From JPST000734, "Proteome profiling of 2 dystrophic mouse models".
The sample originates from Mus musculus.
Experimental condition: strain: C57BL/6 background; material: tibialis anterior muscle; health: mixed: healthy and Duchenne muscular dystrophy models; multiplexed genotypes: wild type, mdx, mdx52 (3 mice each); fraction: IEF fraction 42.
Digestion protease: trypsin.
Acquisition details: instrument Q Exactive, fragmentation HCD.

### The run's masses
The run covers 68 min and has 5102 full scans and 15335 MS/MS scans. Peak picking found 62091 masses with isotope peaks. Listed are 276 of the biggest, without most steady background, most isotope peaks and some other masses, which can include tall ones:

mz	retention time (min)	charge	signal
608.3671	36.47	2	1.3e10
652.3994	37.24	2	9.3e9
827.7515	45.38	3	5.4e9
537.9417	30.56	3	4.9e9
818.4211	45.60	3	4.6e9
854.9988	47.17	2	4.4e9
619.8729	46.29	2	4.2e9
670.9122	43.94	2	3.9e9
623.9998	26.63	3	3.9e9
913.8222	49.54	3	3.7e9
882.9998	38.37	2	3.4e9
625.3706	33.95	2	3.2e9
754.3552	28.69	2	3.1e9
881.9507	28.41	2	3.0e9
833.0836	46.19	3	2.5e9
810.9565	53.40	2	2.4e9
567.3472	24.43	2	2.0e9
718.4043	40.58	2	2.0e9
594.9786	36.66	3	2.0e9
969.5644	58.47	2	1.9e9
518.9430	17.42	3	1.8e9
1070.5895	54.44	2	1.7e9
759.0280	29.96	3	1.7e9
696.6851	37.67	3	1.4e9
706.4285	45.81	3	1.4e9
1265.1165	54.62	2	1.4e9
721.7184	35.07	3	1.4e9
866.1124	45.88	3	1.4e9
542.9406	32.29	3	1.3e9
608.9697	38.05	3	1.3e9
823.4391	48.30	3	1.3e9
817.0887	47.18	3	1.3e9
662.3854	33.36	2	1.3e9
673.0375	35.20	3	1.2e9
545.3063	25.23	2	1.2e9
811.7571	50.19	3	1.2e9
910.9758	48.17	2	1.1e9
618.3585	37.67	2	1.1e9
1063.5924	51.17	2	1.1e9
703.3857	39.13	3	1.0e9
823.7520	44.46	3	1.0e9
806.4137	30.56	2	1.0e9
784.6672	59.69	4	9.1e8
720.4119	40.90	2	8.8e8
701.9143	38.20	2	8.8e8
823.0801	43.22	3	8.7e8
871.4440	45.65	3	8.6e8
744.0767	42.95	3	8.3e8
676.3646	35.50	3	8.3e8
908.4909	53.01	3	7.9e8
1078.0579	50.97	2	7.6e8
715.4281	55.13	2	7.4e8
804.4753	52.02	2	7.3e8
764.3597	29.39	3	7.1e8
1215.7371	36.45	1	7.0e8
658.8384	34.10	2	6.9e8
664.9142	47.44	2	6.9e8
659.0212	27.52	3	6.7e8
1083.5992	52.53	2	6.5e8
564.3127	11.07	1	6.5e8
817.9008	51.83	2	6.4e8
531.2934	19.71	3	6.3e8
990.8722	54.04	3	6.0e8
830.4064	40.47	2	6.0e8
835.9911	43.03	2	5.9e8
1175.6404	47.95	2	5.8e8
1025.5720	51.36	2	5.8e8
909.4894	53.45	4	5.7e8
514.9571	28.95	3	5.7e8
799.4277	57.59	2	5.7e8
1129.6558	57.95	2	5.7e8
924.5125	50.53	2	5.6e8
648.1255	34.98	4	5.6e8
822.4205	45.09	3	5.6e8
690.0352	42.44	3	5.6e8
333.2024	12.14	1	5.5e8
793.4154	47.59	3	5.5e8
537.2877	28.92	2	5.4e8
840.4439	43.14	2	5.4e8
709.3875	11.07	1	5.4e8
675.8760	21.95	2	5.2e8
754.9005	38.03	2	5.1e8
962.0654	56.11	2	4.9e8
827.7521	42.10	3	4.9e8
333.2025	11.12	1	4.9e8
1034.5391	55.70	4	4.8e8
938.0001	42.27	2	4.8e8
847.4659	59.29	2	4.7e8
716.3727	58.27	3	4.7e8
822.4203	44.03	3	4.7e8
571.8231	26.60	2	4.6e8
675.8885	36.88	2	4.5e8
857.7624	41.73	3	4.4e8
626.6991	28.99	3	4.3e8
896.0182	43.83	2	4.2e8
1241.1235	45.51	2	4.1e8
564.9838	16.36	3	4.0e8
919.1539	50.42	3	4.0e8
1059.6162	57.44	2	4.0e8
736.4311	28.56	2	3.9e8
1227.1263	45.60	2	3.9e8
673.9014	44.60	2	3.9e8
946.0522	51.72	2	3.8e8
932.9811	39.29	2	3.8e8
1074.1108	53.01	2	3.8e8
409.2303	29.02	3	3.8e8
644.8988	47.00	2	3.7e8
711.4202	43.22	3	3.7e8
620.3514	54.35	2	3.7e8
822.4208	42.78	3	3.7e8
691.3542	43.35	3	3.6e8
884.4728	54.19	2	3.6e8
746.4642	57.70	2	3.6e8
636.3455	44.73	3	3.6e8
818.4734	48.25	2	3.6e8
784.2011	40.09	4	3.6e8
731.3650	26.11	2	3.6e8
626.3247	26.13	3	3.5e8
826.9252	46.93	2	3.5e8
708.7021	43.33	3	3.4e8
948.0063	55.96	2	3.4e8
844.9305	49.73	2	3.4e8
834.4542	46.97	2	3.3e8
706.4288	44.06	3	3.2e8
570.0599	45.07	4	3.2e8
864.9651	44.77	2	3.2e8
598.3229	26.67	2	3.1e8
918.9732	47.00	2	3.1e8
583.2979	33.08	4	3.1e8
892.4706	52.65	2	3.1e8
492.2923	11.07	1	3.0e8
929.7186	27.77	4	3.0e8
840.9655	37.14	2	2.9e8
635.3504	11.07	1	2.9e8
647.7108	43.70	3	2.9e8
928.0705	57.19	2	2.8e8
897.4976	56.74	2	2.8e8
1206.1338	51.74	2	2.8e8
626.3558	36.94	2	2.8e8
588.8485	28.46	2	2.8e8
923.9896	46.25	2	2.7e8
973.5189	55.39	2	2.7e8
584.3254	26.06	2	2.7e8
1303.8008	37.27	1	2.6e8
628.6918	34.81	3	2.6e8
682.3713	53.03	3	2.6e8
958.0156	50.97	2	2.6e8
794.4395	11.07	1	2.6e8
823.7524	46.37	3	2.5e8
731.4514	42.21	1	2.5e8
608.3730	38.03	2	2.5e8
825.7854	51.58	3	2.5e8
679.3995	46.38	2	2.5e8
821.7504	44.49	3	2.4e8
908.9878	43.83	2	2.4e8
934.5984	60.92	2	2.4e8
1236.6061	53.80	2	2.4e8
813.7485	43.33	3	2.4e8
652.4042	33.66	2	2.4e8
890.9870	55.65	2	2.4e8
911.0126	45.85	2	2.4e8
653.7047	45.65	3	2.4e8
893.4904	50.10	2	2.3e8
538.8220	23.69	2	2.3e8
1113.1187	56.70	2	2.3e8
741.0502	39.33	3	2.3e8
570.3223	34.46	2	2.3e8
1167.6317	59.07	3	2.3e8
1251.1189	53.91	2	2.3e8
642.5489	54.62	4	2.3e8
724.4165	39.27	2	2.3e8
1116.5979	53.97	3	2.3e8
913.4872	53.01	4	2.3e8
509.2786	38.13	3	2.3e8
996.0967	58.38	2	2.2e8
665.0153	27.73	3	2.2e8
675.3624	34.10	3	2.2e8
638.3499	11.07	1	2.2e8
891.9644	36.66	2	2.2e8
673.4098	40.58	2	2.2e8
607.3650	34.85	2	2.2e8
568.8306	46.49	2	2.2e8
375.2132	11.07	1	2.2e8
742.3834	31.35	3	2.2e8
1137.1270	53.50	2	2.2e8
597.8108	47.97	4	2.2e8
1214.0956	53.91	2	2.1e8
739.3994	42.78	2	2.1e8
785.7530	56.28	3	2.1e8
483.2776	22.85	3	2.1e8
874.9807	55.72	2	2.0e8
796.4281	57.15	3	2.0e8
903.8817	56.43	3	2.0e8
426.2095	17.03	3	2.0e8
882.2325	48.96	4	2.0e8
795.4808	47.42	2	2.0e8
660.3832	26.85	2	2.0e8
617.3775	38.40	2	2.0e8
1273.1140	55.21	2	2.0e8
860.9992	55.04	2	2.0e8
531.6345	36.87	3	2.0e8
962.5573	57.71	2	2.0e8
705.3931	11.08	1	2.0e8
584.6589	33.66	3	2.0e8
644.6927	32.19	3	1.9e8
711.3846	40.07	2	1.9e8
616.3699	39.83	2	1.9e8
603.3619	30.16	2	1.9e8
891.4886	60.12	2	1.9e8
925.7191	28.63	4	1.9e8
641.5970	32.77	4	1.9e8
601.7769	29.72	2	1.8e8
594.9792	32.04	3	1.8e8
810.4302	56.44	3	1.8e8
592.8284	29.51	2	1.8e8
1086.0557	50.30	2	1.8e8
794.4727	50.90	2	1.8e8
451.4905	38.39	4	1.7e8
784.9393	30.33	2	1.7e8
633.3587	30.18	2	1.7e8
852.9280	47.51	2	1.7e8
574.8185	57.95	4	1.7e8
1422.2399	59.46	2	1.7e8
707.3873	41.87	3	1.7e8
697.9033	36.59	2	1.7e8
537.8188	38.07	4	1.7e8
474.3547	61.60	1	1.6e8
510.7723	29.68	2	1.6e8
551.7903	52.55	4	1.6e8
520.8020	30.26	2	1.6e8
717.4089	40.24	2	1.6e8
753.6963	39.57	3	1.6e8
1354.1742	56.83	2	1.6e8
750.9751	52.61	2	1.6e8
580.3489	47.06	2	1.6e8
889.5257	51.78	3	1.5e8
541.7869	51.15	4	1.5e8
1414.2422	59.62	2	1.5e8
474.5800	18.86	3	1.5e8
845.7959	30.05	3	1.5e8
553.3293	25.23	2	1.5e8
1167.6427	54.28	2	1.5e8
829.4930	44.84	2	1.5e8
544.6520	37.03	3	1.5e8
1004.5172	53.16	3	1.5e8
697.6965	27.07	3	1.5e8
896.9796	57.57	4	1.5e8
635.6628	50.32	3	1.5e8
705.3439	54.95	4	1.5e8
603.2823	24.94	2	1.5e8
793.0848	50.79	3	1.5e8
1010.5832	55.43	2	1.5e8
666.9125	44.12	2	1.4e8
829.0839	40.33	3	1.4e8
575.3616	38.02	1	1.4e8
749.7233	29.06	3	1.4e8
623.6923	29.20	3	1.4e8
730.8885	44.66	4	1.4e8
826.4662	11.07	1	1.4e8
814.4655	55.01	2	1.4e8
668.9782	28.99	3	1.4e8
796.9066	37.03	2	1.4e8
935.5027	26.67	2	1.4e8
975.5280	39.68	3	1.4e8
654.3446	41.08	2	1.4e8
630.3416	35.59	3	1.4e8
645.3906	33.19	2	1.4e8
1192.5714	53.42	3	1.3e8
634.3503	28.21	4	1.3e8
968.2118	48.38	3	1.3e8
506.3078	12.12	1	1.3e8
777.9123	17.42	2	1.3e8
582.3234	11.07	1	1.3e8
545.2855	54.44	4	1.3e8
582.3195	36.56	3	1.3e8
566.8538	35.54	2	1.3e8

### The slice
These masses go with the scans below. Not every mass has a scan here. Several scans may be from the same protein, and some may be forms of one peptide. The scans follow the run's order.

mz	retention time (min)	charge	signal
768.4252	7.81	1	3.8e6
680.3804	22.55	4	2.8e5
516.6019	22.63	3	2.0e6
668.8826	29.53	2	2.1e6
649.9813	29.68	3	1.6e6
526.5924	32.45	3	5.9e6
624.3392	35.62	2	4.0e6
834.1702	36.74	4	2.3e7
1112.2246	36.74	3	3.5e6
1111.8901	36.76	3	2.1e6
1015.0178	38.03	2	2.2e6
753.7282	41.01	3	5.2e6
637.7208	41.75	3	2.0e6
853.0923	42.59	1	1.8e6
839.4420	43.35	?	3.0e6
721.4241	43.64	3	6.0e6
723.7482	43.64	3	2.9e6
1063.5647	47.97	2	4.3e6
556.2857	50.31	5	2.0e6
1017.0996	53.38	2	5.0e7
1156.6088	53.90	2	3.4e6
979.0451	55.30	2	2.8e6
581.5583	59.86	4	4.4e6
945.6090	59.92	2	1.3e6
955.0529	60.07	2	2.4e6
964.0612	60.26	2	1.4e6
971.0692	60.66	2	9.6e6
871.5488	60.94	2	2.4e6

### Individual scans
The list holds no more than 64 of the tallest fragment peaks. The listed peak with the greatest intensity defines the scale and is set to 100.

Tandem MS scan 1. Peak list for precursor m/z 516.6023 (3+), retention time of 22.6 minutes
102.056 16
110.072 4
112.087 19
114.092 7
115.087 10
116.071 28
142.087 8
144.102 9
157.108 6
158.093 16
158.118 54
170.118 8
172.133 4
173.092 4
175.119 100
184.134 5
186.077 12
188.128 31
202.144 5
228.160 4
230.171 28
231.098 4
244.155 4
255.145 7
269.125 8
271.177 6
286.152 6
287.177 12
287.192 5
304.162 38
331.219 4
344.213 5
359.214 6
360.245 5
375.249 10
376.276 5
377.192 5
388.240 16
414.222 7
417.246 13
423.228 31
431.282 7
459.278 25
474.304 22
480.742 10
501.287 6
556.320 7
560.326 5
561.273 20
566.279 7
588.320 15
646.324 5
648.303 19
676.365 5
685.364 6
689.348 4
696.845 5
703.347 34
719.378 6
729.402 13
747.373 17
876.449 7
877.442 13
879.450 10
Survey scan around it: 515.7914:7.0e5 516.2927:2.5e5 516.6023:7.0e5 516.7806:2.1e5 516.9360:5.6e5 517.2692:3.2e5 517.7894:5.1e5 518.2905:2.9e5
ID: [+229.1629]-GTAEDE[+14.0157]ERLER (prob. 75%) or [+229.1629]-GTAEDEE[+14.0157]RLER (prob. 15%)
The doubt is over which residue is modified.
Fragment ions for the first candidate: y(1) = 175.119; y(2) = 304.162; b(5) = 703.347; y(6)++ = 423.228; cleaved tag = 230.171; b(3) = 459.278; imm R-NH3 = 112.087; imm E = 102.056; b(2) = 388.240; y(1)-NH3 = 158.093; b(4) = 588.320; y(3) = 417.246; y(4)++ = 287.177; y(7)++ = 480.742; a(3) = 431.282; y(6)-H2O++ = 414.222; y(4)-NH3 = 556.320; b(8)++ = 566.279; y(2)-H2O = 286.152; y(5)-NH3 = 685.364; y(1)-H2O = 157.108; a(2) = 360.245; b(1) = 287.192; a(4) = 560.326; int TA = 173.092

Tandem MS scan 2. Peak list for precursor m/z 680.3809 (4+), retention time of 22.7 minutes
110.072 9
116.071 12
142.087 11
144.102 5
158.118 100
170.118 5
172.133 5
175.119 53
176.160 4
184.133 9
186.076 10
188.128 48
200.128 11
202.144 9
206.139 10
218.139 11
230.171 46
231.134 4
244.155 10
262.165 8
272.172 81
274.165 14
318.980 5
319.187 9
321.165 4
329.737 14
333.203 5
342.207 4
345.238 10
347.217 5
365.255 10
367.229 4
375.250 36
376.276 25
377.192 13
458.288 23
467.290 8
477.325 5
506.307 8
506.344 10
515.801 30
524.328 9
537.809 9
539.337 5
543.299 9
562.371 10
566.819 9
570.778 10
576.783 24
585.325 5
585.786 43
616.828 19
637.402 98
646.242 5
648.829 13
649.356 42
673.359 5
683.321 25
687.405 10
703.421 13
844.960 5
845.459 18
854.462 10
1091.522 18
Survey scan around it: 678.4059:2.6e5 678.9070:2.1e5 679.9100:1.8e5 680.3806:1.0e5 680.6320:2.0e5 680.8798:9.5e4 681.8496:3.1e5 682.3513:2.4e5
ID: [+229.1629]-K[+229.1629]AAADDGEEPK[+229.1629]SEPETK[+229.1629] (prob. 90%)
Fragment ions: cleaved tag = 230.171; b(6)++ = 515.801; y(1) = 376.276; b(5)++ = 458.288; b(2)++ = 329.737; y(4) = 703.421; b(3)++ = 365.255; y(8)++ = 687.405; y(2) = 477.325; b(9)++ = 673.359; y(11)++ = 844.960

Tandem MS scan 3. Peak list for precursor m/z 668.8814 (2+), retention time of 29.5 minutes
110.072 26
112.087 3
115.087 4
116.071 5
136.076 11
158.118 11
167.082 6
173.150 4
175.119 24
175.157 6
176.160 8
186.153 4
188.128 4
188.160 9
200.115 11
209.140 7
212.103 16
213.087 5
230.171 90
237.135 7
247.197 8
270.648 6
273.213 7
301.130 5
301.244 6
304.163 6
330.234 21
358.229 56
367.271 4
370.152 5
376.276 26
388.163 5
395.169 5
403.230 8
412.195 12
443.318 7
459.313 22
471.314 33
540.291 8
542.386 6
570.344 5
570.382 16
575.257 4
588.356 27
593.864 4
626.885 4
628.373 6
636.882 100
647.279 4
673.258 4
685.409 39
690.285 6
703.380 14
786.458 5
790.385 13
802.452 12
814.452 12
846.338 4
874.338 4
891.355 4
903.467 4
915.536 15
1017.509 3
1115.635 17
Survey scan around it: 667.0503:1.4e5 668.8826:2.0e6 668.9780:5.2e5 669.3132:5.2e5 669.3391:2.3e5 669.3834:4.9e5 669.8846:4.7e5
ID: [+229.1629]-QLVDEM[+15.9949]K[+229.1629] (prob. 99%)
Fragment ions: p-CH4SO++ = 636.882; cleaved tag = 230.171; b(1) = 358.229; b(4) = 685.409; b(2) = 471.314; y(3)-CH4SO = 588.356; y(1) = 376.276; y(2)-CH4SO = 459.313; a(1) = 330.234; b(3) = 570.382; y(6)-CH4SO = 915.536; y(4)-CH4SO = 703.380; b(5) = 814.452; y(5)-CH4SO = 802.452; a(2) = 443.318; a(3) = 542.386; a(5) = 786.458

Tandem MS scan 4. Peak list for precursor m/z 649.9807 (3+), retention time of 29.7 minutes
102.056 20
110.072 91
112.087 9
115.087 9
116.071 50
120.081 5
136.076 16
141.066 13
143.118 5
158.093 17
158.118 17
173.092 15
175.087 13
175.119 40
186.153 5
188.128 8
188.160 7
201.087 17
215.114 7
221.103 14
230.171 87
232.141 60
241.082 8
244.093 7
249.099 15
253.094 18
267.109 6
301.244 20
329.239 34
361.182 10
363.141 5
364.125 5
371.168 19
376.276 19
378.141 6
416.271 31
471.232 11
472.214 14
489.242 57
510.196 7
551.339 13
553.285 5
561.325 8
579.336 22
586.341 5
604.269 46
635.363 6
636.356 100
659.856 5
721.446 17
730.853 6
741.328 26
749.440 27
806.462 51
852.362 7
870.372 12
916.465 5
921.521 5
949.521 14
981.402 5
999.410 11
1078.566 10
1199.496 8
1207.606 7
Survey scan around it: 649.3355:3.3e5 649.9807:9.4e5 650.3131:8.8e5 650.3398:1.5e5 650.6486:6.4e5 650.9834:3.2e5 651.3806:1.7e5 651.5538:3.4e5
ID: [+229.1629]-VSYGIGE[+14.0157]EEHDQEGR (prob. 90%)
Fragment ions: b(4) = 636.356; imm H = 110.072; cleaved tag = 230.171; y(2) = 232.141; y(4) = 489.242; b(6) = 806.462; y(5) = 604.269; y(1) = 175.119; b(1) = 329.239; b(2) = 416.271; b(5) = 749.440; y(6) = 741.328; b(3) = 579.336; imm E = 102.056; a(1) = 301.244; y(6)++ = 371.168; int HD = 253.094; a(5) = 721.446; y(1)-NH3 = 158.093; int GE[+14.0157] = 201.087; imm Y = 136.076; int EH-H2O = 249.099; int GE[+14.0157]-CO = 173.092; b(7) = 949.521; y(4)-NH3 = 472.214; a(3) = 551.339; y(7) = 870.372; y(8) = 999.410; y(4)-H2O = 471.232; y(3) = 361.182; b(8) = 1078.566; imm R-NH3 = 112.087; b(3)-H2O = 561.325; y(10) = 1199.496; b(9) = 1207.606; int EHDQ = 510.196; y(7)-H2O = 852.362; int DQ = 244.093; y(2)-NH3 = 215.114; int EH = 267.109; a(7) = 921.521; y(8)-H2O = 981.402

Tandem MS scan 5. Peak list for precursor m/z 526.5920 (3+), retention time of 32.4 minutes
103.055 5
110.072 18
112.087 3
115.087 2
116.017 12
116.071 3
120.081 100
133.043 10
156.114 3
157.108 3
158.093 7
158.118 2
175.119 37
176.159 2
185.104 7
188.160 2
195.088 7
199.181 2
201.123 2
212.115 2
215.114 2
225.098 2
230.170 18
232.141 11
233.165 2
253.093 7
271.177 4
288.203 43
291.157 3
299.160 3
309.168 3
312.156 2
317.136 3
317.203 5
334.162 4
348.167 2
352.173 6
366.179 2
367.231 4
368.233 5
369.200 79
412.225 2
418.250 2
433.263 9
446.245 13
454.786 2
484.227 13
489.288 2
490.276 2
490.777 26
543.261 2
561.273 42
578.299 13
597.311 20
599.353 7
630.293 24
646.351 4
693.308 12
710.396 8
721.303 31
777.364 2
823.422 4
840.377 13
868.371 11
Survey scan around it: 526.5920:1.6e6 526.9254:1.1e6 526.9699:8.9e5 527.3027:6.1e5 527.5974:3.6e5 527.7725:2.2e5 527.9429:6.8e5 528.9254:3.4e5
ID: [+229.1629]-SEDC[+57.0215]FILDHGR (prob. 99%)
Fragment ions: imm F = 120.081; y(3) = 369.200; b(3) = 561.273; y(1) = 175.119; b(4) = 721.303; y(5) = 597.311; imm H = 110.072; cleaved tag = 230.170; b(2) = 446.245; y(4) = 484.227; a(5) = 840.377; a(4) = 693.308; b(5) = 868.371; y(2) = 232.141; imm C(cam) = 133.043; y(6) = 710.396; y(3)++ = 185.104; int HG = 195.088; y(1)-NH3 = 158.093; int DH = 253.093; y(3)-NH3 = 352.173; b(1) = 317.203; y(1)-H2O = 157.108; imm R-NH3 = 112.087; y(5)++ = 299.160; int LDH = 366.179; a(2) = 418.250; int DH-CO = 225.098; y(2)-NH3 = 215.114; b(3)-H2O = 543.261

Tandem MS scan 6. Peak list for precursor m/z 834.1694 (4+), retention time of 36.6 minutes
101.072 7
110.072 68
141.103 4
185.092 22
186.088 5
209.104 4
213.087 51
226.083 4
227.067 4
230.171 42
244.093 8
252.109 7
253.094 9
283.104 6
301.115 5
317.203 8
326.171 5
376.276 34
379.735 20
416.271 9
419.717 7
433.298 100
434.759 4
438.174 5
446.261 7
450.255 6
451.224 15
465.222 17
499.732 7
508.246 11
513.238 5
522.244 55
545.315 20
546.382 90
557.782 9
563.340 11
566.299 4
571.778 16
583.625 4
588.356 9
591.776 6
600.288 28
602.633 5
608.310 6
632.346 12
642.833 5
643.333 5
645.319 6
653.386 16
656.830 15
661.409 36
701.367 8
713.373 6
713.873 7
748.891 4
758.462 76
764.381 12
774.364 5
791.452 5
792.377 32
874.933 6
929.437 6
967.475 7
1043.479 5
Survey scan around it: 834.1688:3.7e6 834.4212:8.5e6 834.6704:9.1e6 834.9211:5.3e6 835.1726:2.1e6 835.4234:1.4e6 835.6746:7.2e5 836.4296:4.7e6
ID: [+229.1629]-SVESC[+57.0215]HNVGLLAHDGQVNEDGQPDLGK[+229.1629] (prob. 99%)
Fragment ions: y(2) = 433.298; y(3) = 546.382; y(5) = 758.462; imm H = 110.072; b(7)++ = 522.244; int PD = 213.087; cleaved tag = 230.171; y(4) = 661.409; y(1) = 376.276; b(5) = 792.377; b(9)++ = 600.288; int PD-CO = 185.092; b(3) = 545.315; y(5)++ = 379.735; b(6)++ = 465.222; b(8)++ = 571.778; b(10)++ = 656.830; a(5) = 764.381; b(4) = 632.346; int HD = 253.094; b(2) = 416.271; int NE = 244.093; b(1) = 317.203; int HN = 252.109; b(16)++ = 967.475; b(11)++ isotope = 713.873; imm Q = 101.072; b(11)++ = 713.373; b(16)+++ = 645.319; b(14)++ = 874.933; b(6) = 929.437; b(9)-NH3++ = 591.776; int HDGQ = 438.174; int GQ = 186.088; int PDL = 326.171; b(7) = 1043.479; int DGQ = 301.115; b(15)+++ = 602.633; b(7)-H2O++ = 513.238; b(5)-H2O = 774.364; b(12)++ = 748.891; int AH = 209.104; int NE-H2O = 226.083; b(14)+++ = 583.625; y(6)-H2O++ = 434.759

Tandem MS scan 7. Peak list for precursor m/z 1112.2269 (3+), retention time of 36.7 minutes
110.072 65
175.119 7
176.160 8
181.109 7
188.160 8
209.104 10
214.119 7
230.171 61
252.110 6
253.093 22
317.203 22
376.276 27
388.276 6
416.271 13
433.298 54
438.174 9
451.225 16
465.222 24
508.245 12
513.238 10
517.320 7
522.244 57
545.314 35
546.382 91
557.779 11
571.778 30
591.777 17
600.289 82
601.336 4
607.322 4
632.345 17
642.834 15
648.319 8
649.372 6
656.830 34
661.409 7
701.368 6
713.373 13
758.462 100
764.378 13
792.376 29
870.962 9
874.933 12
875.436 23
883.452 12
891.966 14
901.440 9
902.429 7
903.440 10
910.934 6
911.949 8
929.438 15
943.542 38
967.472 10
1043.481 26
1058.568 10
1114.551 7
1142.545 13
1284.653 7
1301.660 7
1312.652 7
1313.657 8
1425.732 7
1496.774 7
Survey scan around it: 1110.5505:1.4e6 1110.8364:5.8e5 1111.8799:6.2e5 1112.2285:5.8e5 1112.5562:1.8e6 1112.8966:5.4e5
ID: [+229.1629]-SVESC[+57.0215]HNVGLLAHDGQVNEDGQPDLGK[+229.1629] isolated at M+1 (prob. 99%)
Fragment ions: y(5) = 758.462; y(3) = 546.382; b(9)++ = 600.289; imm H = 110.072; cleaved tag = 230.171; b(7)++ = 522.244; y(2) = 433.298; y(7) = 943.542; b(3) = 545.314; b(10)++ = 656.830; b(8)++ = 571.778; b(5) = 792.376; y(1) = 376.276; b(7) = 1043.481; b(6)++ = 465.222; b(14)++ isotope = 875.436; int HD = 253.093; b(1) = 317.203; b(9)-NH3++ = 591.777; b(4) = 632.345; b(6) = 929.438; a(5) = 764.378; b(11)++ = 713.373; b(2) = 416.271; b(8) = 1142.545; b(14)++ = 874.933; y(8) = 1058.568; b(16)++ = 967.472; int AH = 209.104; b(7)-H2O++ = 513.238; b(15)++ = 903.440; a(6) = 901.440; int HDGQ = 438.174; b(10)-NH3++ = 648.319; b(10) isotope = 1313.657; b(12) = 1496.774; b(11) = 1425.732; a(10) = 1284.653; int NV = 214.119; a(8) = 1114.551; a(3) = 517.320; y(10) = 1301.660; int AH-CO = 181.109; b(10) = 1312.652; y(4) = 661.409; y(15)-NH3++ = 910.934; a(2) = 388.276; int HN = 252.110

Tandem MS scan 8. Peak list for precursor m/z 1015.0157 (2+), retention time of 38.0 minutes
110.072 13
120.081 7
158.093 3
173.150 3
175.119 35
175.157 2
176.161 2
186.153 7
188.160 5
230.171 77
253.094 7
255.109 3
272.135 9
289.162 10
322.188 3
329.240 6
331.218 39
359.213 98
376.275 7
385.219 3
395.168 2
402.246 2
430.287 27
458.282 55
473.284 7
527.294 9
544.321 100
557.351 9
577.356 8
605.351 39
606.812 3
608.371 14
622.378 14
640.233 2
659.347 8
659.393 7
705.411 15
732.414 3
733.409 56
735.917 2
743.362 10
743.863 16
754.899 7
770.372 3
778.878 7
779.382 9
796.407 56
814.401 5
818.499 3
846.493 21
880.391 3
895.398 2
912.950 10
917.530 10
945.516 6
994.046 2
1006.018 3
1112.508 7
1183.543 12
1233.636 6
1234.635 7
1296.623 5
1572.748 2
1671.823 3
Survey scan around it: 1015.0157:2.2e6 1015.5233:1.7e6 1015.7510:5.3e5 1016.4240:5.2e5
ID: [+229.1629]-EVFQIASNDHDAAINR (prob. 90%)
Fragment ions: y(5) = 544.321; b(1) = 359.213; cleaved tag = 230.171; b(4) = 733.409; y(7) = 796.407; b(2) = 458.282; a(1) = 331.218; b(3) = 605.351; y(1) = 175.119; a(2) = 430.287; b(5) = 846.493; b(11)++ isotope = 743.863; a(4) = 705.411; imm H = 110.072; y(11) = 1183.543; b(6) = 917.530; b(11)++ = 743.362; y(2) = 289.162; y(7)-NH3 = 779.382; y(2)-NH3 = 272.135; y(5)-NH3 = 527.294; y(6) = 659.347; a(3) = 577.356; b(9) isotope = 1234.635; imm F = 120.081; y(10) = 1112.508; y(4) = 473.284; b(12)++ = 778.878; int DH = 253.094; b(9) = 1233.636; y(12) = 1296.623; b(13)++ = 814.401; y(1)-NH3 = 158.093; p-H2O++ = 1006.018; a(5) = 818.499; y(3)-NH3 = 385.219; b(12)-NH3++ = 770.372; int HDAA = 395.168; y(3) = 402.246

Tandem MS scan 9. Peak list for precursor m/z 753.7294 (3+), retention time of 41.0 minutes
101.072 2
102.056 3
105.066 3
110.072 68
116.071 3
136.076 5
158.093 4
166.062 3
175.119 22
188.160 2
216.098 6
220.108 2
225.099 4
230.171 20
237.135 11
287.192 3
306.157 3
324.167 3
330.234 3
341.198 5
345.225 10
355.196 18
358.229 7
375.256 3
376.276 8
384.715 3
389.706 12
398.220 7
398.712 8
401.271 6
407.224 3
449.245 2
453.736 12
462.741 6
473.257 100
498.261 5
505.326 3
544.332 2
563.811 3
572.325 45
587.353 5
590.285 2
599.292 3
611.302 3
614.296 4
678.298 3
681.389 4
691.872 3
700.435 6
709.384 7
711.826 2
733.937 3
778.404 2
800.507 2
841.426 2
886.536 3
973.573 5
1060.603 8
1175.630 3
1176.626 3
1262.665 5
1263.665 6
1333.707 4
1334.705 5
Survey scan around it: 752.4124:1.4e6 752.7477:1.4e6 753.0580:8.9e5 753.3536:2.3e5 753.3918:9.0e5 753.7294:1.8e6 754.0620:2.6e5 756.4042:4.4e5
ID: [+229.1629]-GADVHSQASDSSSVLLEAVR isolated at M+2 (prob. 99%)
Fragment ions: b(3) = 473.257; imm H = 110.072; b(4) = 572.325; y(1) = 175.119; cleaved tag = 230.171; b(5)++ = 355.196; b(6)-H2O++ = 389.706; b(7)-H2O++ = 453.736; int VH = 237.135; y(3) = 345.225; y(10) = 1060.603; b(6)++ = 398.712; b(5) = 709.384; b(2) = 358.229; y(12) isotope = 1263.665; b(7)++ = 462.741; int SQ = 216.098; y(6) = 700.435; b(8)++ = 498.261; y(5) = 587.353; y(13) isotope = 1334.705; y(12) = 1262.665; y(9) = 973.573; a(5) = 681.389; int HS = 225.099; y(13) = 1333.707; y(1)-NH3 = 158.093; y(11) isotope = 1176.626; y(8) = 886.536; a(2) = 330.234; int VHS-H2O = 306.157; y(11) = 1175.630; b(1) = 287.192; int VHS = 324.167; b(10)++ = 599.292; imm E = 102.056; b(6)-H2O = 778.404; b(10)-H2O++ = 590.285; imm Q = 101.072; a(4) = 544.332

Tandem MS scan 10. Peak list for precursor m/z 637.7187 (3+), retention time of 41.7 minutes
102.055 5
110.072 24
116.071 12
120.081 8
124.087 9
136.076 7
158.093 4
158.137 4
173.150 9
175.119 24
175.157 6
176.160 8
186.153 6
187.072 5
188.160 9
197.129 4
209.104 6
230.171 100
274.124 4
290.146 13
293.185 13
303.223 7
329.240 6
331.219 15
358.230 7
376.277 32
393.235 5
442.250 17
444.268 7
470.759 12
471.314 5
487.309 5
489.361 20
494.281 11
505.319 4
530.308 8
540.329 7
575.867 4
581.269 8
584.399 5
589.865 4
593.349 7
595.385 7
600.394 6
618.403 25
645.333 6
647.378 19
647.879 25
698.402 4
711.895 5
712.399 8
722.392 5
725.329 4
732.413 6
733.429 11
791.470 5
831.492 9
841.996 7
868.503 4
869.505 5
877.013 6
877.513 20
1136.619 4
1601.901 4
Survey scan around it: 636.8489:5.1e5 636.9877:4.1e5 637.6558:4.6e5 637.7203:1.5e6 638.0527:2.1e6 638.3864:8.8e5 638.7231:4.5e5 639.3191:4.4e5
ID: [+229.1629]-TYVEK[+229.1629]VDELK[+229.1629] (prob. 99%)
Fragment ions: cleaved tag = 230.171; y(1) = 376.277; b(7)++ isotope = 647.879; y(3) = 618.403; y(2) = 489.361; b(7)++ = 647.378; b(1) = 331.219; y(4) = 733.429; b(2) = 494.281; b(8)++ isotope = 712.399; b(3) = 593.349; imm Y = 136.076; y(6)++ = 595.385; b(5)++ = 540.329; a(1) = 303.223; y(3)-H2O = 600.394; imm E = 102.055; b(4) = 722.392; b(8)++ = 711.895; b(6)++ = 589.865

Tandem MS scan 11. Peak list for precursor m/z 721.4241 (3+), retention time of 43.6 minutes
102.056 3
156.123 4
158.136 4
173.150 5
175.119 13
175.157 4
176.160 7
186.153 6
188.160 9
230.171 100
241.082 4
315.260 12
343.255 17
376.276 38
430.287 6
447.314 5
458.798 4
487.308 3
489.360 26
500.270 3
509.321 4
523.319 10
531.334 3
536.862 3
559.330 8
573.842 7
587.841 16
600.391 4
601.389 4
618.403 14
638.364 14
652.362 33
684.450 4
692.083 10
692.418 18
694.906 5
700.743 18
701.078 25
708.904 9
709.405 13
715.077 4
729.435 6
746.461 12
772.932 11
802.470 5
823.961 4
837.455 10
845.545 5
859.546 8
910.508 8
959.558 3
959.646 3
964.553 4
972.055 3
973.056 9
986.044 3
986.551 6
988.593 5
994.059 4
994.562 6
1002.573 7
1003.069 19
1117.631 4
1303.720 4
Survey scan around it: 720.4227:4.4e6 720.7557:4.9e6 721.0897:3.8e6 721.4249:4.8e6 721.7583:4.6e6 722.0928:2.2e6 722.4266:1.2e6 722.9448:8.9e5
ID: [+229.1629]-LSEK[+229.1629]EEEIQELK[+229.1629] (prob. 99%)
Fragment ions: cleaved tag = 230.171; y(1) = 376.276; b(7)++ = 652.362; y(2) = 489.360; b(1) = 343.255; b(6)++ = 587.841; y(3) = 618.403; b(8)++ isotope = 709.405; y(4) = 746.461; a(1) = 315.260; b(9)++ = 772.932; b(5)++ = 523.319; b(10)++ = 837.455; b(8)++ = 708.904; y(5) = 859.546; b(3) = 559.330; y(11)++ = 910.508; b(2) = 430.287; y(4)-NH3 = 729.435; y(6) = 988.593; y(9)++ = 802.470; b(4)++ = 458.798; b(7) = 1303.720; y(7) = 1117.631; y(3)-H2O = 600.391; int EK[+229.1629] = 487.308; imm E = 102.056; a(3) = 531.334

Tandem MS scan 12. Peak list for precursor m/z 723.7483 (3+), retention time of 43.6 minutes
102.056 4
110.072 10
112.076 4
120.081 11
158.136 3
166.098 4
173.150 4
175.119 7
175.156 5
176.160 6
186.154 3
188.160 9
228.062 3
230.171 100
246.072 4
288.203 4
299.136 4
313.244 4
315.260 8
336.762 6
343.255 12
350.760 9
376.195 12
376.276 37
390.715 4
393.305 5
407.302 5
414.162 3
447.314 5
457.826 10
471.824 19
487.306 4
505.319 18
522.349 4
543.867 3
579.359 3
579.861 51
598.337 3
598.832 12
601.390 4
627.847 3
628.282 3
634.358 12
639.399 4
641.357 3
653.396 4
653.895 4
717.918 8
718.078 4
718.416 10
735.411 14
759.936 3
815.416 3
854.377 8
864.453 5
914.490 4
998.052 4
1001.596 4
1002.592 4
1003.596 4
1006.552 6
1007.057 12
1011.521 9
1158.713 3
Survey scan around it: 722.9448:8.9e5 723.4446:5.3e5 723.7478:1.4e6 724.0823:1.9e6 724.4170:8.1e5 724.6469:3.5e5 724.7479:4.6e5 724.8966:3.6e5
ID: [+229.1629]-IK[+229.1629]LETDFETEEK[+229.1629] (prob. 99%)
Fragment ions: cleaved tag = 230.171; b(6)++ = 579.861; y(1) = 376.276; b(4)++ = 471.824; y(2) = 505.319; y(4) = 735.411; b(1) = 343.255; y(3) = 634.358; imm F = 120.081; p-NH3+++ isotope = 718.416; y(6) = 1011.521; b(2)++ = 350.760; a(1) = 315.260; b(8)++ = 717.918; b(3)++ = 407.302; y(5) = 864.453; b(7)++ isotope = 653.895; b(7)++ = 653.396; b(5)++ = 522.349; p-NH3+++ = 718.078; y(2)-H2O = 487.306; imm E = 102.056; b(6) = 1158.713

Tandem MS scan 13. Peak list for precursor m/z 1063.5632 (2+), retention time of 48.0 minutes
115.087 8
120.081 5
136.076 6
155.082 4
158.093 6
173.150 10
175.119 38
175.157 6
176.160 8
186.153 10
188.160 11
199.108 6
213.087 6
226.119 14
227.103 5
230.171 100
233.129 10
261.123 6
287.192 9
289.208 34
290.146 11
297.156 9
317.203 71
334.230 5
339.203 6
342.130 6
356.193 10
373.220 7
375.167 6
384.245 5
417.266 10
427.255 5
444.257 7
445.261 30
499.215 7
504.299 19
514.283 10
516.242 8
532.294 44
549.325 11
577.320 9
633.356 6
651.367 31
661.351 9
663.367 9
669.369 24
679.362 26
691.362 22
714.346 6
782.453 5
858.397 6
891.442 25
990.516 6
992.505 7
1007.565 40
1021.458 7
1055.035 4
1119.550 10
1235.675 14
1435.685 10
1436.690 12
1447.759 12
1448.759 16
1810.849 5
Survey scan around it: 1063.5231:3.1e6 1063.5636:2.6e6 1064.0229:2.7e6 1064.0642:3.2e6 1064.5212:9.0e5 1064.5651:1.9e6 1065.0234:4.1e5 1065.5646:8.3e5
ID: [+229.1629]-SQSFPDVEPQLPQAPTR (prob. 99%)
Fragment ions: cleaved tag = 230.171; b(1) = 317.203; b(3) = 532.294; y(9) = 1007.565; y(1) = 175.119; a(1) = 289.208; a(4) = 651.367; b(2) = 445.261; b(4) = 679.362; b(6) = 891.442; y(6) = 669.369; a(3) = 504.299; y(13) isotope = 1448.759; y(11) = 1235.675; int PQ = 226.119; y(13) = 1447.759; b(3)-H2O = 514.283; a(2) = 417.266; b(8) = 1119.550; y(3)-NH3 = 356.193; b(4)-H2O = 661.351; int PQA = 297.156; y(3) = 373.220; y(4) = 444.257; int PQL = 339.203; y(1)-NH3 = 158.093; b(7) = 990.516; int PT = 199.108; int PD = 213.087; b(2)-H2O = 427.255; int EP = 227.103; y(7) = 782.453; imm F = 120.081
Likely co-fragmented peptide: [+229.1629]-SPYNPGFLYGSPTPEDR (2+), giving y(2) = 290.146; y(4) = 516.242; b(3) = 577.320; b(4) = 691.362; y(6) = 714.346; y(8) = 858.397; b(7) = 992.505; y(9) = 1021.458; y(13) = 1435.685

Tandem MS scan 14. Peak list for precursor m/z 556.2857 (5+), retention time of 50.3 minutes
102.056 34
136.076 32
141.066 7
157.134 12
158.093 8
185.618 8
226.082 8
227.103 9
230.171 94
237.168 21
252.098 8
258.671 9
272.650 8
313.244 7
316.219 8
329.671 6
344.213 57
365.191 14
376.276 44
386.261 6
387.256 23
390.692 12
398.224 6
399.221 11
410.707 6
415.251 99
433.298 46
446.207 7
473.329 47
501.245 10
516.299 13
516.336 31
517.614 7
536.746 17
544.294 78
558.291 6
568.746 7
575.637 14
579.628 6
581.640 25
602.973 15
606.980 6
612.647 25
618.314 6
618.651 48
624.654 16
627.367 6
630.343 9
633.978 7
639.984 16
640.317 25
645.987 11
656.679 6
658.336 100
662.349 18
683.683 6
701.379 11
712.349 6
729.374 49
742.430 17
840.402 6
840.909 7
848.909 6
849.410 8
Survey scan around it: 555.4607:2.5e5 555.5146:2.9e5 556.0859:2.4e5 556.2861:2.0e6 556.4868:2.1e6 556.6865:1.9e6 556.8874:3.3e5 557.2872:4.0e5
ID: no confident match

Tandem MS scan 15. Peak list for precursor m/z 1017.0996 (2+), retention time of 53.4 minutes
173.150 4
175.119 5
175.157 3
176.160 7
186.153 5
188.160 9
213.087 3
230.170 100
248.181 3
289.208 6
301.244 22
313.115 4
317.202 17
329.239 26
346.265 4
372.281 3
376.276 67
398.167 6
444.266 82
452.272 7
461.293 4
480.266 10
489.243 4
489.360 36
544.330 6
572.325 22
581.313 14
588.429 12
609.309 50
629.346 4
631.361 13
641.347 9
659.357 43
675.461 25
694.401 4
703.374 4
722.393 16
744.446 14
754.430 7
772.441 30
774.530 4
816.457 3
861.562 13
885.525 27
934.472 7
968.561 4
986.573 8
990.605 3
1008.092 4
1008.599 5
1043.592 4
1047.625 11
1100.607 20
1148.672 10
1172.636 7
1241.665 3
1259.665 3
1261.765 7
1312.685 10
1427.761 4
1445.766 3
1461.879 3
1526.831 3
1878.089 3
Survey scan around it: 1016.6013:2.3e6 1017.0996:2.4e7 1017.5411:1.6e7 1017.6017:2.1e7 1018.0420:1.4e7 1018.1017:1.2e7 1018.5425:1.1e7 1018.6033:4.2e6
ID: [+229.1629]-VDQSILTGESVSVIK[+229.1629] (prob. 99%)
Fragment ions: cleaved tag = 230.170; b(2) = 444.266; y(1) = 376.276; b(4) = 659.357; y(2) = 489.360; b(5) = 772.441; b(6) = 885.525; b(1) = 329.239; y(4) = 675.461; a(1) = 301.244; b(3) = 572.325; a(5) = 744.446; a(4) = 631.361; y(6) = 861.562; y(3) = 588.429; y(8) = 1047.625; y(9) = 1148.672; b(4)-H2O = 641.347; b(7) = 986.573; b(5)-H2O = 754.430; y(10) = 1261.765; b(9) = 1172.636; a(3) = 544.330; p-H2O++ isotope = 1008.599; y(5) = 774.530; b(7)-H2O = 968.561; b(8) = 1043.592; b(12)-H2O = 1427.761; p-H2O++ = 1008.092; y(12) = 1461.879; y(7) = 990.605; b(13)-H2O = 1526.831; b(12) = 1445.766; b(10) = 1259.665; b(10)-H2O = 1241.665

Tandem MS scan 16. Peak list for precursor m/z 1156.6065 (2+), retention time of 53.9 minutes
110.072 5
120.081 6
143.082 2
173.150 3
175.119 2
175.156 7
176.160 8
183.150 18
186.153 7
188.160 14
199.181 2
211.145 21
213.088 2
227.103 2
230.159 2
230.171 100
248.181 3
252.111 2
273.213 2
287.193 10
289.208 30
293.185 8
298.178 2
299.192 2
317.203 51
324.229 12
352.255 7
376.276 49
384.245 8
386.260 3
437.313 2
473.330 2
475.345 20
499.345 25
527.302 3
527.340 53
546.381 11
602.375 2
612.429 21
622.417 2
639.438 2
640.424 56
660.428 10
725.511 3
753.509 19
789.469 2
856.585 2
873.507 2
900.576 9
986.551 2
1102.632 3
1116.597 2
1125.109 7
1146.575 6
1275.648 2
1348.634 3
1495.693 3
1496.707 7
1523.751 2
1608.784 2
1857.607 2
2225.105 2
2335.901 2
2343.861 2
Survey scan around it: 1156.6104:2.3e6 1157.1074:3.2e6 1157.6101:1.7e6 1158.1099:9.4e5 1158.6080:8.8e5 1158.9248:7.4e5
ID: [+229.1629]-SPLIIFSDC[+57.0215]NM[+15.9949]ENAVK[+229.1629] (prob. 99%)
Fragment ions: cleaved tag = 230.171; b(4) = 640.424; b(3) = 527.340; b(1) = 317.203; y(1) = 376.276; a(1) = 289.208; a(3) = 499.345; int PL = 211.145; a(4) = 612.429; y(2) = 475.345; b(5) = 753.509; int PL-CO = 183.150; int PLI = 324.229; y(3) = 546.381; y(4) = 660.428; b(6) = 900.576; imm F = 120.081; y(8)-CH4SO = 1146.575; a(5) = 725.511; y(10)-CH4SO = 1348.634; b(8) = 1102.632; a(2) = 386.260; y(5) = 789.469; y(12)-CH4SO = 1608.784; int PLII = 437.313; y(7)-CH4SO = 986.551; b(4)-H2O = 622.417; b(11) = 1523.751

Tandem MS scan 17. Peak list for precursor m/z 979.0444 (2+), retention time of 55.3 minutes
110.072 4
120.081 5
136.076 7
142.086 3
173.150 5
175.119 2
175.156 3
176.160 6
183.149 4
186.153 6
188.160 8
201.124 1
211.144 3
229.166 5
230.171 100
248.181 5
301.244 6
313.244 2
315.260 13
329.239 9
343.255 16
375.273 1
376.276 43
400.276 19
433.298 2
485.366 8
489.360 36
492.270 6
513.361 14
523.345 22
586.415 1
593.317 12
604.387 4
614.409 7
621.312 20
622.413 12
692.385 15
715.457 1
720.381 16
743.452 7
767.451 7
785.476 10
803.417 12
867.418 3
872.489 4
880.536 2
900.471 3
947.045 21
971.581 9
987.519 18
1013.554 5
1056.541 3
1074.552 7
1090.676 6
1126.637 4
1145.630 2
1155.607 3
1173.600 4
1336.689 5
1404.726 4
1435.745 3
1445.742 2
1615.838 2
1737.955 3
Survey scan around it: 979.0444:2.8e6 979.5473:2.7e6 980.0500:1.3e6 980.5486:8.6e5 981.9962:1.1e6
ID: [+229.1629]-VM[+31.9898]EVM[+15.9949]PLIYDLK[+229.1629] (prob. 90%)
Fragment ions: cleaved tag = 230.171; y(1) = 376.276; y(2) = 489.360; p-CH4SO++ = 947.045; b(3) = 621.312; b(4) = 720.381; a(4) = 692.385; b(5)-CH4SO = 803.417; a(3) = 593.317; b(1) = 329.239; imm Y = 136.076; y(4) = 767.451; a(1) = 301.244; b(2) = 492.270; y(7) = 1090.676; b(7)-CH4SO = 1013.554; b(10)-CH4SO = 1404.726; y(3) = 604.387; b(8)-CH4SO = 1126.637; b(6)-CH4SO = 900.471; b(5) = 867.418; y(5) = 880.536

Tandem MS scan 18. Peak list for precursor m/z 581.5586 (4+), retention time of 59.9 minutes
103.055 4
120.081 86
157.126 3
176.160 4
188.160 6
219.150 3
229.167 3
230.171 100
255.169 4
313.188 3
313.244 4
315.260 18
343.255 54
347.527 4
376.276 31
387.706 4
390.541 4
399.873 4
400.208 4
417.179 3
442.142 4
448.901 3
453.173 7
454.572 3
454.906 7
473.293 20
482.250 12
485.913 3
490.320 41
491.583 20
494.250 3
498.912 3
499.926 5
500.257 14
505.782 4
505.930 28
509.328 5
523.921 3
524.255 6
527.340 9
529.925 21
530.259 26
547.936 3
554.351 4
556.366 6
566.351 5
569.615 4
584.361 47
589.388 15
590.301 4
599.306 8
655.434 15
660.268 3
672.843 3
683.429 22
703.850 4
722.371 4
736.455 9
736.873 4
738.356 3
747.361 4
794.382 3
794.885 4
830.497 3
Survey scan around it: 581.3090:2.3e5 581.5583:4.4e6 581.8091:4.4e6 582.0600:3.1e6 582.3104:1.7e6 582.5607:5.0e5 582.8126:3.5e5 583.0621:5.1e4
ID: [+229.1629]-LPSGVFSLEFQDFVNK[+229.1629] with a calcium ion in place of two protons (+37.947 Da) (unlocalised) (prob. 90%)
Fragment ions: cleaved tag = 230.171; imm F = 120.081; b(1) = 343.255; b(4) = 584.361; y(2) = 490.320; y(1) = 376.276; b(5) = 683.429; y(2)-NH3 = 473.293; a(1) = 315.260; a(5) = 655.434; y(3) = 589.388; y(4) = 736.455; b(3) = 527.340; a(4) = 556.366; b(3)-H2O = 509.328; b(4)-H2O = 566.351; y(10)++ = 747.361; y(9)++ = 703.850; y(10)-H2O++ = 738.356; b(6) = 830.497

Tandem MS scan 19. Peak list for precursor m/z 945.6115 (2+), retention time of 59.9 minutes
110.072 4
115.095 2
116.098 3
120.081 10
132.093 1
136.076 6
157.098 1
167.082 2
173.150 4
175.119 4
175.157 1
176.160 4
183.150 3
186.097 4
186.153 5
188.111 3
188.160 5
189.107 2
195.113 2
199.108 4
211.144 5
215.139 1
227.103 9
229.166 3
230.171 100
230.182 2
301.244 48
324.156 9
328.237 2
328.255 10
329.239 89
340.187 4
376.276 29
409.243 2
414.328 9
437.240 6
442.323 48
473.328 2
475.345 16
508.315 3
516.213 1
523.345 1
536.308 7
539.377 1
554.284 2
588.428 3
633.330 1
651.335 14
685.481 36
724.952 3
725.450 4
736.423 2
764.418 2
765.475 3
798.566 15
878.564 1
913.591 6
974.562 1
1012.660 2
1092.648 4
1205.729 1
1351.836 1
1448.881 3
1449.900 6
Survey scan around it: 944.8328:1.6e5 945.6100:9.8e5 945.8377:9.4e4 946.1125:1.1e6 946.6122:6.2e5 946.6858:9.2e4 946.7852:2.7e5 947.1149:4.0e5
ID: [+229.1629]-VLPPELVDLPLVK[+229.1629] (prob. 99%)
Fragment ions: cleaved tag = 230.171; b(1) = 329.239; b(2) = 442.323; a(1) = 301.244; y(4) = 685.481; y(1) = 376.276; y(2) = 475.345; y(5) = 798.566; int PPELVD = 651.335; a(2) = 414.328; int PPE = 324.156; int PE = 227.103; int PPELV = 536.308; y(6) = 913.591; int LPPE = 437.240; int LP = 211.144; y(11)++ isotope = 725.450; int PEL = 340.187; int PE-CO = 199.108; b(8) = 1092.648; y(11) = 1448.881; y(11)++ = 724.952; int LP-CO = 183.150; y(3) = 588.428; b(5) = 765.475; y(7) = 1012.660; int PP = 195.113; int PELVD = 554.284; y(10) = 1351.836; b(9) = 1205.729; b(6) = 878.564; b(3) = 539.377

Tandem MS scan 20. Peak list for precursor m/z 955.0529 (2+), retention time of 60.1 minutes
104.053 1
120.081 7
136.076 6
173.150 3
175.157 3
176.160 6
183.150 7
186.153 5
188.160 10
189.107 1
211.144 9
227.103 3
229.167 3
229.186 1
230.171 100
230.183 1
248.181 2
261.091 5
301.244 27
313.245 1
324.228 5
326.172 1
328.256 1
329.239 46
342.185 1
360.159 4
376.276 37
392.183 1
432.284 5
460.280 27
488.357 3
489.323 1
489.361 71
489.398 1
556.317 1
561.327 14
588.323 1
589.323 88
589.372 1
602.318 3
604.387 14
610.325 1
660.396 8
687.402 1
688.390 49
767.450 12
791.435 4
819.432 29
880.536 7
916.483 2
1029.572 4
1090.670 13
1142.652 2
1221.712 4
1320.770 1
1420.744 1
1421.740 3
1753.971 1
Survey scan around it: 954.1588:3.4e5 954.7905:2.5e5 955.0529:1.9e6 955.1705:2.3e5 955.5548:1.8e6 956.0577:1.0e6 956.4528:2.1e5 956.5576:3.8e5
Compared with scan 17, the neutral mass is about 47.98 Da lighter. Shared peaks include that scan's b(1), y(1), y(2), y(3), y(4), y(5) and y(7). Shifted by that mass: that scan's b(5) to 819.432.
ID: [+229.1629]-VMEVMPLIYDLK[+229.1629] (prob. 99%)
Fragment ions: cleaved tag = 230.171; b(3) = 589.323; y(2) = 489.361; b(4) = 688.390; b(1) = 329.239; y(1) = 376.276; b(5) = 819.432; b(2) = 460.280; a(1) = 301.244; a(3) = 561.327; y(3) = 604.387; y(7) = 1090.670; y(4) = 767.450; int PL = 211.144; a(4) = 660.396; int PL-CO = 183.150; y(5) = 880.536; imm Y = 136.076; int PLI = 324.228; a(2) = 432.284; int ME = 261.091; b(7) = 1029.572; a(5) = 791.435; y(8) = 1221.712; int MEV = 360.159; int PLIYD = 602.318; b(8) = 1142.652; b(6) = 916.483; int IYD = 392.183; b(10) = 1420.744; imm M = 104.053; int MPL = 342.185; y(9) = 1320.770

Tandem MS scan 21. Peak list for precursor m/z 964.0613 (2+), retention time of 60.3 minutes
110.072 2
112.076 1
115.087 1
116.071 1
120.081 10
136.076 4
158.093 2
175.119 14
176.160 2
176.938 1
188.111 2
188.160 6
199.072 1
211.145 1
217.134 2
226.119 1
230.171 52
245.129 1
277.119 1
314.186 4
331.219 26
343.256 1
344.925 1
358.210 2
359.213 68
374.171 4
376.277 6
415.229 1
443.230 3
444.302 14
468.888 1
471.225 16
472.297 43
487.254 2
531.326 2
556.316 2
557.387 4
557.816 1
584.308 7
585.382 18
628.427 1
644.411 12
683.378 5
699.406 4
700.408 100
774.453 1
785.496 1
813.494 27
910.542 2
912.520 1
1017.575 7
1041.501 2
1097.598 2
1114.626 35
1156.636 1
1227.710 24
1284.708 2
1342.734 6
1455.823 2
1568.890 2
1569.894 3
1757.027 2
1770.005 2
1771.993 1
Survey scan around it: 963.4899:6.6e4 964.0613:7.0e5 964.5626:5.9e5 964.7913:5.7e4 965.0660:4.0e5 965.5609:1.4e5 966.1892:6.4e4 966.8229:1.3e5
ID: [+229.1629]-ELIDLPPFEIVTGVR (prob. 99%)
Fragment ions: b(4) = 700.408; b(1) = 359.213; cleaved tag = 230.171; b(2) = 472.297; y(10) = 1114.626; b(5) = 813.494; a(1) = 331.219; y(11) = 1227.710; b(3) = 585.382; int PPFE = 471.225; y(1) = 175.119; a(2) = 444.302; y(6) = 644.411; imm F = 120.081; y(9) = 1017.575; int PPFEI = 584.308; y(12) = 1342.734; int PPFEIV = 683.378; int PFE = 374.171; y(3)-NH3 = 314.186; a(3) = 557.387; y(13) = 1455.823; y(1)-NH3 = 158.093; y(10)-NH3 = 1097.598; y(5) = 531.326; int PF-CO = 217.134; int PFEI = 487.254; b(6) = 910.542; y(10)++ = 557.816; y(4)-NH3 = 415.229; int LP = 211.145; int PF = 245.129; int FE = 277.119; a(5) = 785.496

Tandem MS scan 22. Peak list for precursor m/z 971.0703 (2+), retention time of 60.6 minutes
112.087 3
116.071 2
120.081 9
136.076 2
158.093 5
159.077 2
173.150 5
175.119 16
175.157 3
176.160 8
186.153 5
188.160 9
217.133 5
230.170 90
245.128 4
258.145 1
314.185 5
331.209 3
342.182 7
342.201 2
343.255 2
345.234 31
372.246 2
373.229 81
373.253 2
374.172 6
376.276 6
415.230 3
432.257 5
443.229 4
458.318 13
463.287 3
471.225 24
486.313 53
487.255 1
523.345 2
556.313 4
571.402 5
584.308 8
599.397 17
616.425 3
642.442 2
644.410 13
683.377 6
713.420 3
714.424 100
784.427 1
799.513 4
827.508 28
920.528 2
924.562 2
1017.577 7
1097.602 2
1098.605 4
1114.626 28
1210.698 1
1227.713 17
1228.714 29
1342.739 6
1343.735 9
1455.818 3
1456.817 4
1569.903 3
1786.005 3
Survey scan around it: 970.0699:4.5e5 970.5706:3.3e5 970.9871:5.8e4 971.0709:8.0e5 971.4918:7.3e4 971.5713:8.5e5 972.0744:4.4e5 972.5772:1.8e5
Compared with scan 21, the neutral mass is about 14.02 Da heavier. Recurring here: scan 21's y(1), y(6), y(9), y(10), y(11), y(12) and y(13). Moved by the same mass: scan 21's b(1) to 373.229, b(2) to 486.313, b(3) to 599.397, b(4) to 714.424, b(5) to 827.508.
ID: [+229.1629]-E[+14.0157]LIDLPPFEIVTGVR (prob. 90%)
Fragment ions: b(4) = 714.424; cleaved tag = 230.170; b(1) = 373.229; b(2) = 486.313; a(1) = 345.234; y(10) = 1114.626; b(5) = 827.508; int PPFE = 471.225; y(11) = 1227.713; b(3) = 599.397; y(1) = 175.119; a(2) = 458.318; y(6) = 644.410; y(12) isotope = 1343.735; imm F = 120.081; int PPFEI = 584.308; int PPF = 342.182; y(9) = 1017.577; int PPFEIV = 683.377; y(12) = 1342.739; int PFE = 374.172; int PF-CO = 217.133; a(3) = 571.402; y(4) = 432.257; y(3)-NH3 = 314.185; y(1)-NH3 = 158.093; a(5) = 799.513; y(13) isotope = 1456.817; int PF = 245.128; y(4)-NH3 = 415.230; y(3) = 331.209; y(13) = 1455.818; imm R-NH3 = 112.087; int LID = 342.201; y(10)-NH3 = 1097.602; b(6) = 924.562; y(8) = 920.528; int TG = 159.077; int VTG = 258.145; int PFEI = 487.255

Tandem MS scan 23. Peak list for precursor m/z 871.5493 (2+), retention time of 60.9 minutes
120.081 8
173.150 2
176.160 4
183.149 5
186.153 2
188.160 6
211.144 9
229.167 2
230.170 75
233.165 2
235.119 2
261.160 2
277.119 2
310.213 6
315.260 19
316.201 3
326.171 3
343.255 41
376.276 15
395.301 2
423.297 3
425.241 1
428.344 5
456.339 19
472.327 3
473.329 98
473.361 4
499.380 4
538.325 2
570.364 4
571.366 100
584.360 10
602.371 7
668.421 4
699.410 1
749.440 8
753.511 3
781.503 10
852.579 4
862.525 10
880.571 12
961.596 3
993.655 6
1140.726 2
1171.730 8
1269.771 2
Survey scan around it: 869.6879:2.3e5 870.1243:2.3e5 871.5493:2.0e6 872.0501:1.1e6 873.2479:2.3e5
ID: [+229.1629]-LLDPLVLFEPK[+229.1629] (prob. 99%)
Fragment ions: b(3) = 571.366; y(2) = 473.329; cleaved tag = 230.170; b(1) = 343.255; a(1) = 315.260; b(2) = 456.339; y(1) = 376.276; b(6) = 880.571; y(3)-H2O = 584.360; b(5) = 781.503; y(5) = 862.525; int PL = 211.144; y(8) = 1171.730; imm F = 120.081; y(4) = 749.440; y(3) = 602.371; int PLV = 310.213; b(7) = 993.655; int PL-CO = 183.149; a(2) = 428.344; a(6) = 852.579; int PLVLF = 570.364; b(4) = 668.421; a(5) = 753.511; int LDP = 326.171; y(6) = 961.596; int PLVL = 423.297; b(9) = 1269.771; int LF-CO = 233.165; b(8) = 1140.726; int FE = 277.119; int LF = 261.160; int PLVLFE = 699.410; int DPLV = 425.241

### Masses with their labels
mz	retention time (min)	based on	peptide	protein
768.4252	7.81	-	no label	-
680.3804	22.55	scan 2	[+229.1629]-K[+229.1629]AAADDGEEPK[+229.1629]SEPETK[+229.1629]	Apex1
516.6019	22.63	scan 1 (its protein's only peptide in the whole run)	[+229.1629]-GTAEDE[+14.0157]ERLER (site uncertain)	Carnmt1 (rests on one peptide)
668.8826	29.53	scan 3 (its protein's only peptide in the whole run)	[+229.1629]-QLVDEM[+15.9949]K[+229.1629]	Smchd1 (rests on one peptide)
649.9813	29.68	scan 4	[+229.1629]-VSYGIGE[+14.0157]EEHDQEGR	Apex1
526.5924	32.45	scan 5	[+229.1629]-SEDC[+57.0215]FILDHGR	Gsn
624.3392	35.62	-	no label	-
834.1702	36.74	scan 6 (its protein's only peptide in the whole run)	[+229.1629]-SVESC[+57.0215]HNVGLLAHDGQVNEDGQPDLGK[+229.1629]	Coa7 (rests on one peptide)
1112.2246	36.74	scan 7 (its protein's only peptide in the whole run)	[+229.1629]-SVESC[+57.0215]HNVGLLAHDGQVNEDGQPDLGK[+229.1629] isolated at M+1	Coa7 (rests on one peptide)
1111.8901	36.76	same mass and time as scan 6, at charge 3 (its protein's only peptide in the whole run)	[+229.1629]-SVESC[+57.0215]HNVGLLAHDGQVNEDGQPDLGK[+229.1629]	Coa7 (rests on one peptide)
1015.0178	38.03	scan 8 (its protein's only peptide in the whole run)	[+229.1629]-EVFQIASNDHDAAINR	Appl1 (rests on one peptide)
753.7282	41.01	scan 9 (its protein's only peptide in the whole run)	[+229.1629]-GADVHSQASDSSSVLLEAVR isolated at M+2	Asb14 (rests on one peptide)
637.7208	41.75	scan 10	[+229.1629]-TYVEK[+229.1629]VDELK[+229.1629]	Dbi
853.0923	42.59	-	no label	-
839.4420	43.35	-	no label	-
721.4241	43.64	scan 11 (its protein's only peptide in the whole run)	[+229.1629]-LSEK[+229.1629]EEEIQELK[+229.1629]	Prkg1 (rests on one peptide)
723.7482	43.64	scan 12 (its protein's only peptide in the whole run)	[+229.1629]-IK[+229.1629]LETDFETEEK[+229.1629]	Zfyve16 (rests on one peptide)
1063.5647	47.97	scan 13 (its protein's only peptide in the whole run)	[+229.1629]-SQSFPDVEPQLPQAPTR	Tns1 (rests on one peptide)
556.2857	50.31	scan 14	no label	-
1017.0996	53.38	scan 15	[+229.1629]-VDQSILTGESVSVIK[+229.1629]	Atp2a1 (or a close relative)
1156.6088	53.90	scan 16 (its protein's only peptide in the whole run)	[+229.1629]-SPLIIFSDC[+57.0215]NM[+15.9949]ENAVK[+229.1629]	Aldh9a1 (rests on one peptide)
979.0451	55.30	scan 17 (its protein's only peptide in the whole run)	[+229.1629]-VM[+31.9898]EVM[+15.9949]PLIYDLK[+229.1629]	Pdpr (rests on one peptide)
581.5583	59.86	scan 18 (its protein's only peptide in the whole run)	[+229.1629]-LPSGVFSLEFQDFVNK[+229.1629] plus a calcium ion in place of two protons (+37.947 Da), site not determined	Map2k1 (rests on one peptide)
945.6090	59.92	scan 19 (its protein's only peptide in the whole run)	[+229.1629]-VLPPELVDLPLVK[+229.1629]	Lrch1 (rests on one peptide)
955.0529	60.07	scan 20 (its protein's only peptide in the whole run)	[+229.1629]-VMEVMPLIYDLK[+229.1629]	Pdpr (rests on one peptide)
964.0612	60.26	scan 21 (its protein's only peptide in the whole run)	[+229.1629]-ELIDLPPFEIVTGVR	Apobec2 (rests on one peptide)
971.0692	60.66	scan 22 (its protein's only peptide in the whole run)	[+229.1629]-E[+14.0157]LIDLPPFEIVTGVR	Apobec2 (rests on one peptide)
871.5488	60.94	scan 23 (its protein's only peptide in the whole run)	[+229.1629]-LLDPLVLFEPK[+229.1629]	Hps5 (rests on one peptide)

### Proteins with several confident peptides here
- Scans 2 and 4: 2 peptides of DNA repair nuclease/redox regulator APEX1 (Apex1, P28352). These scans cover residues 7-23 and 141-155 of its 317 residues.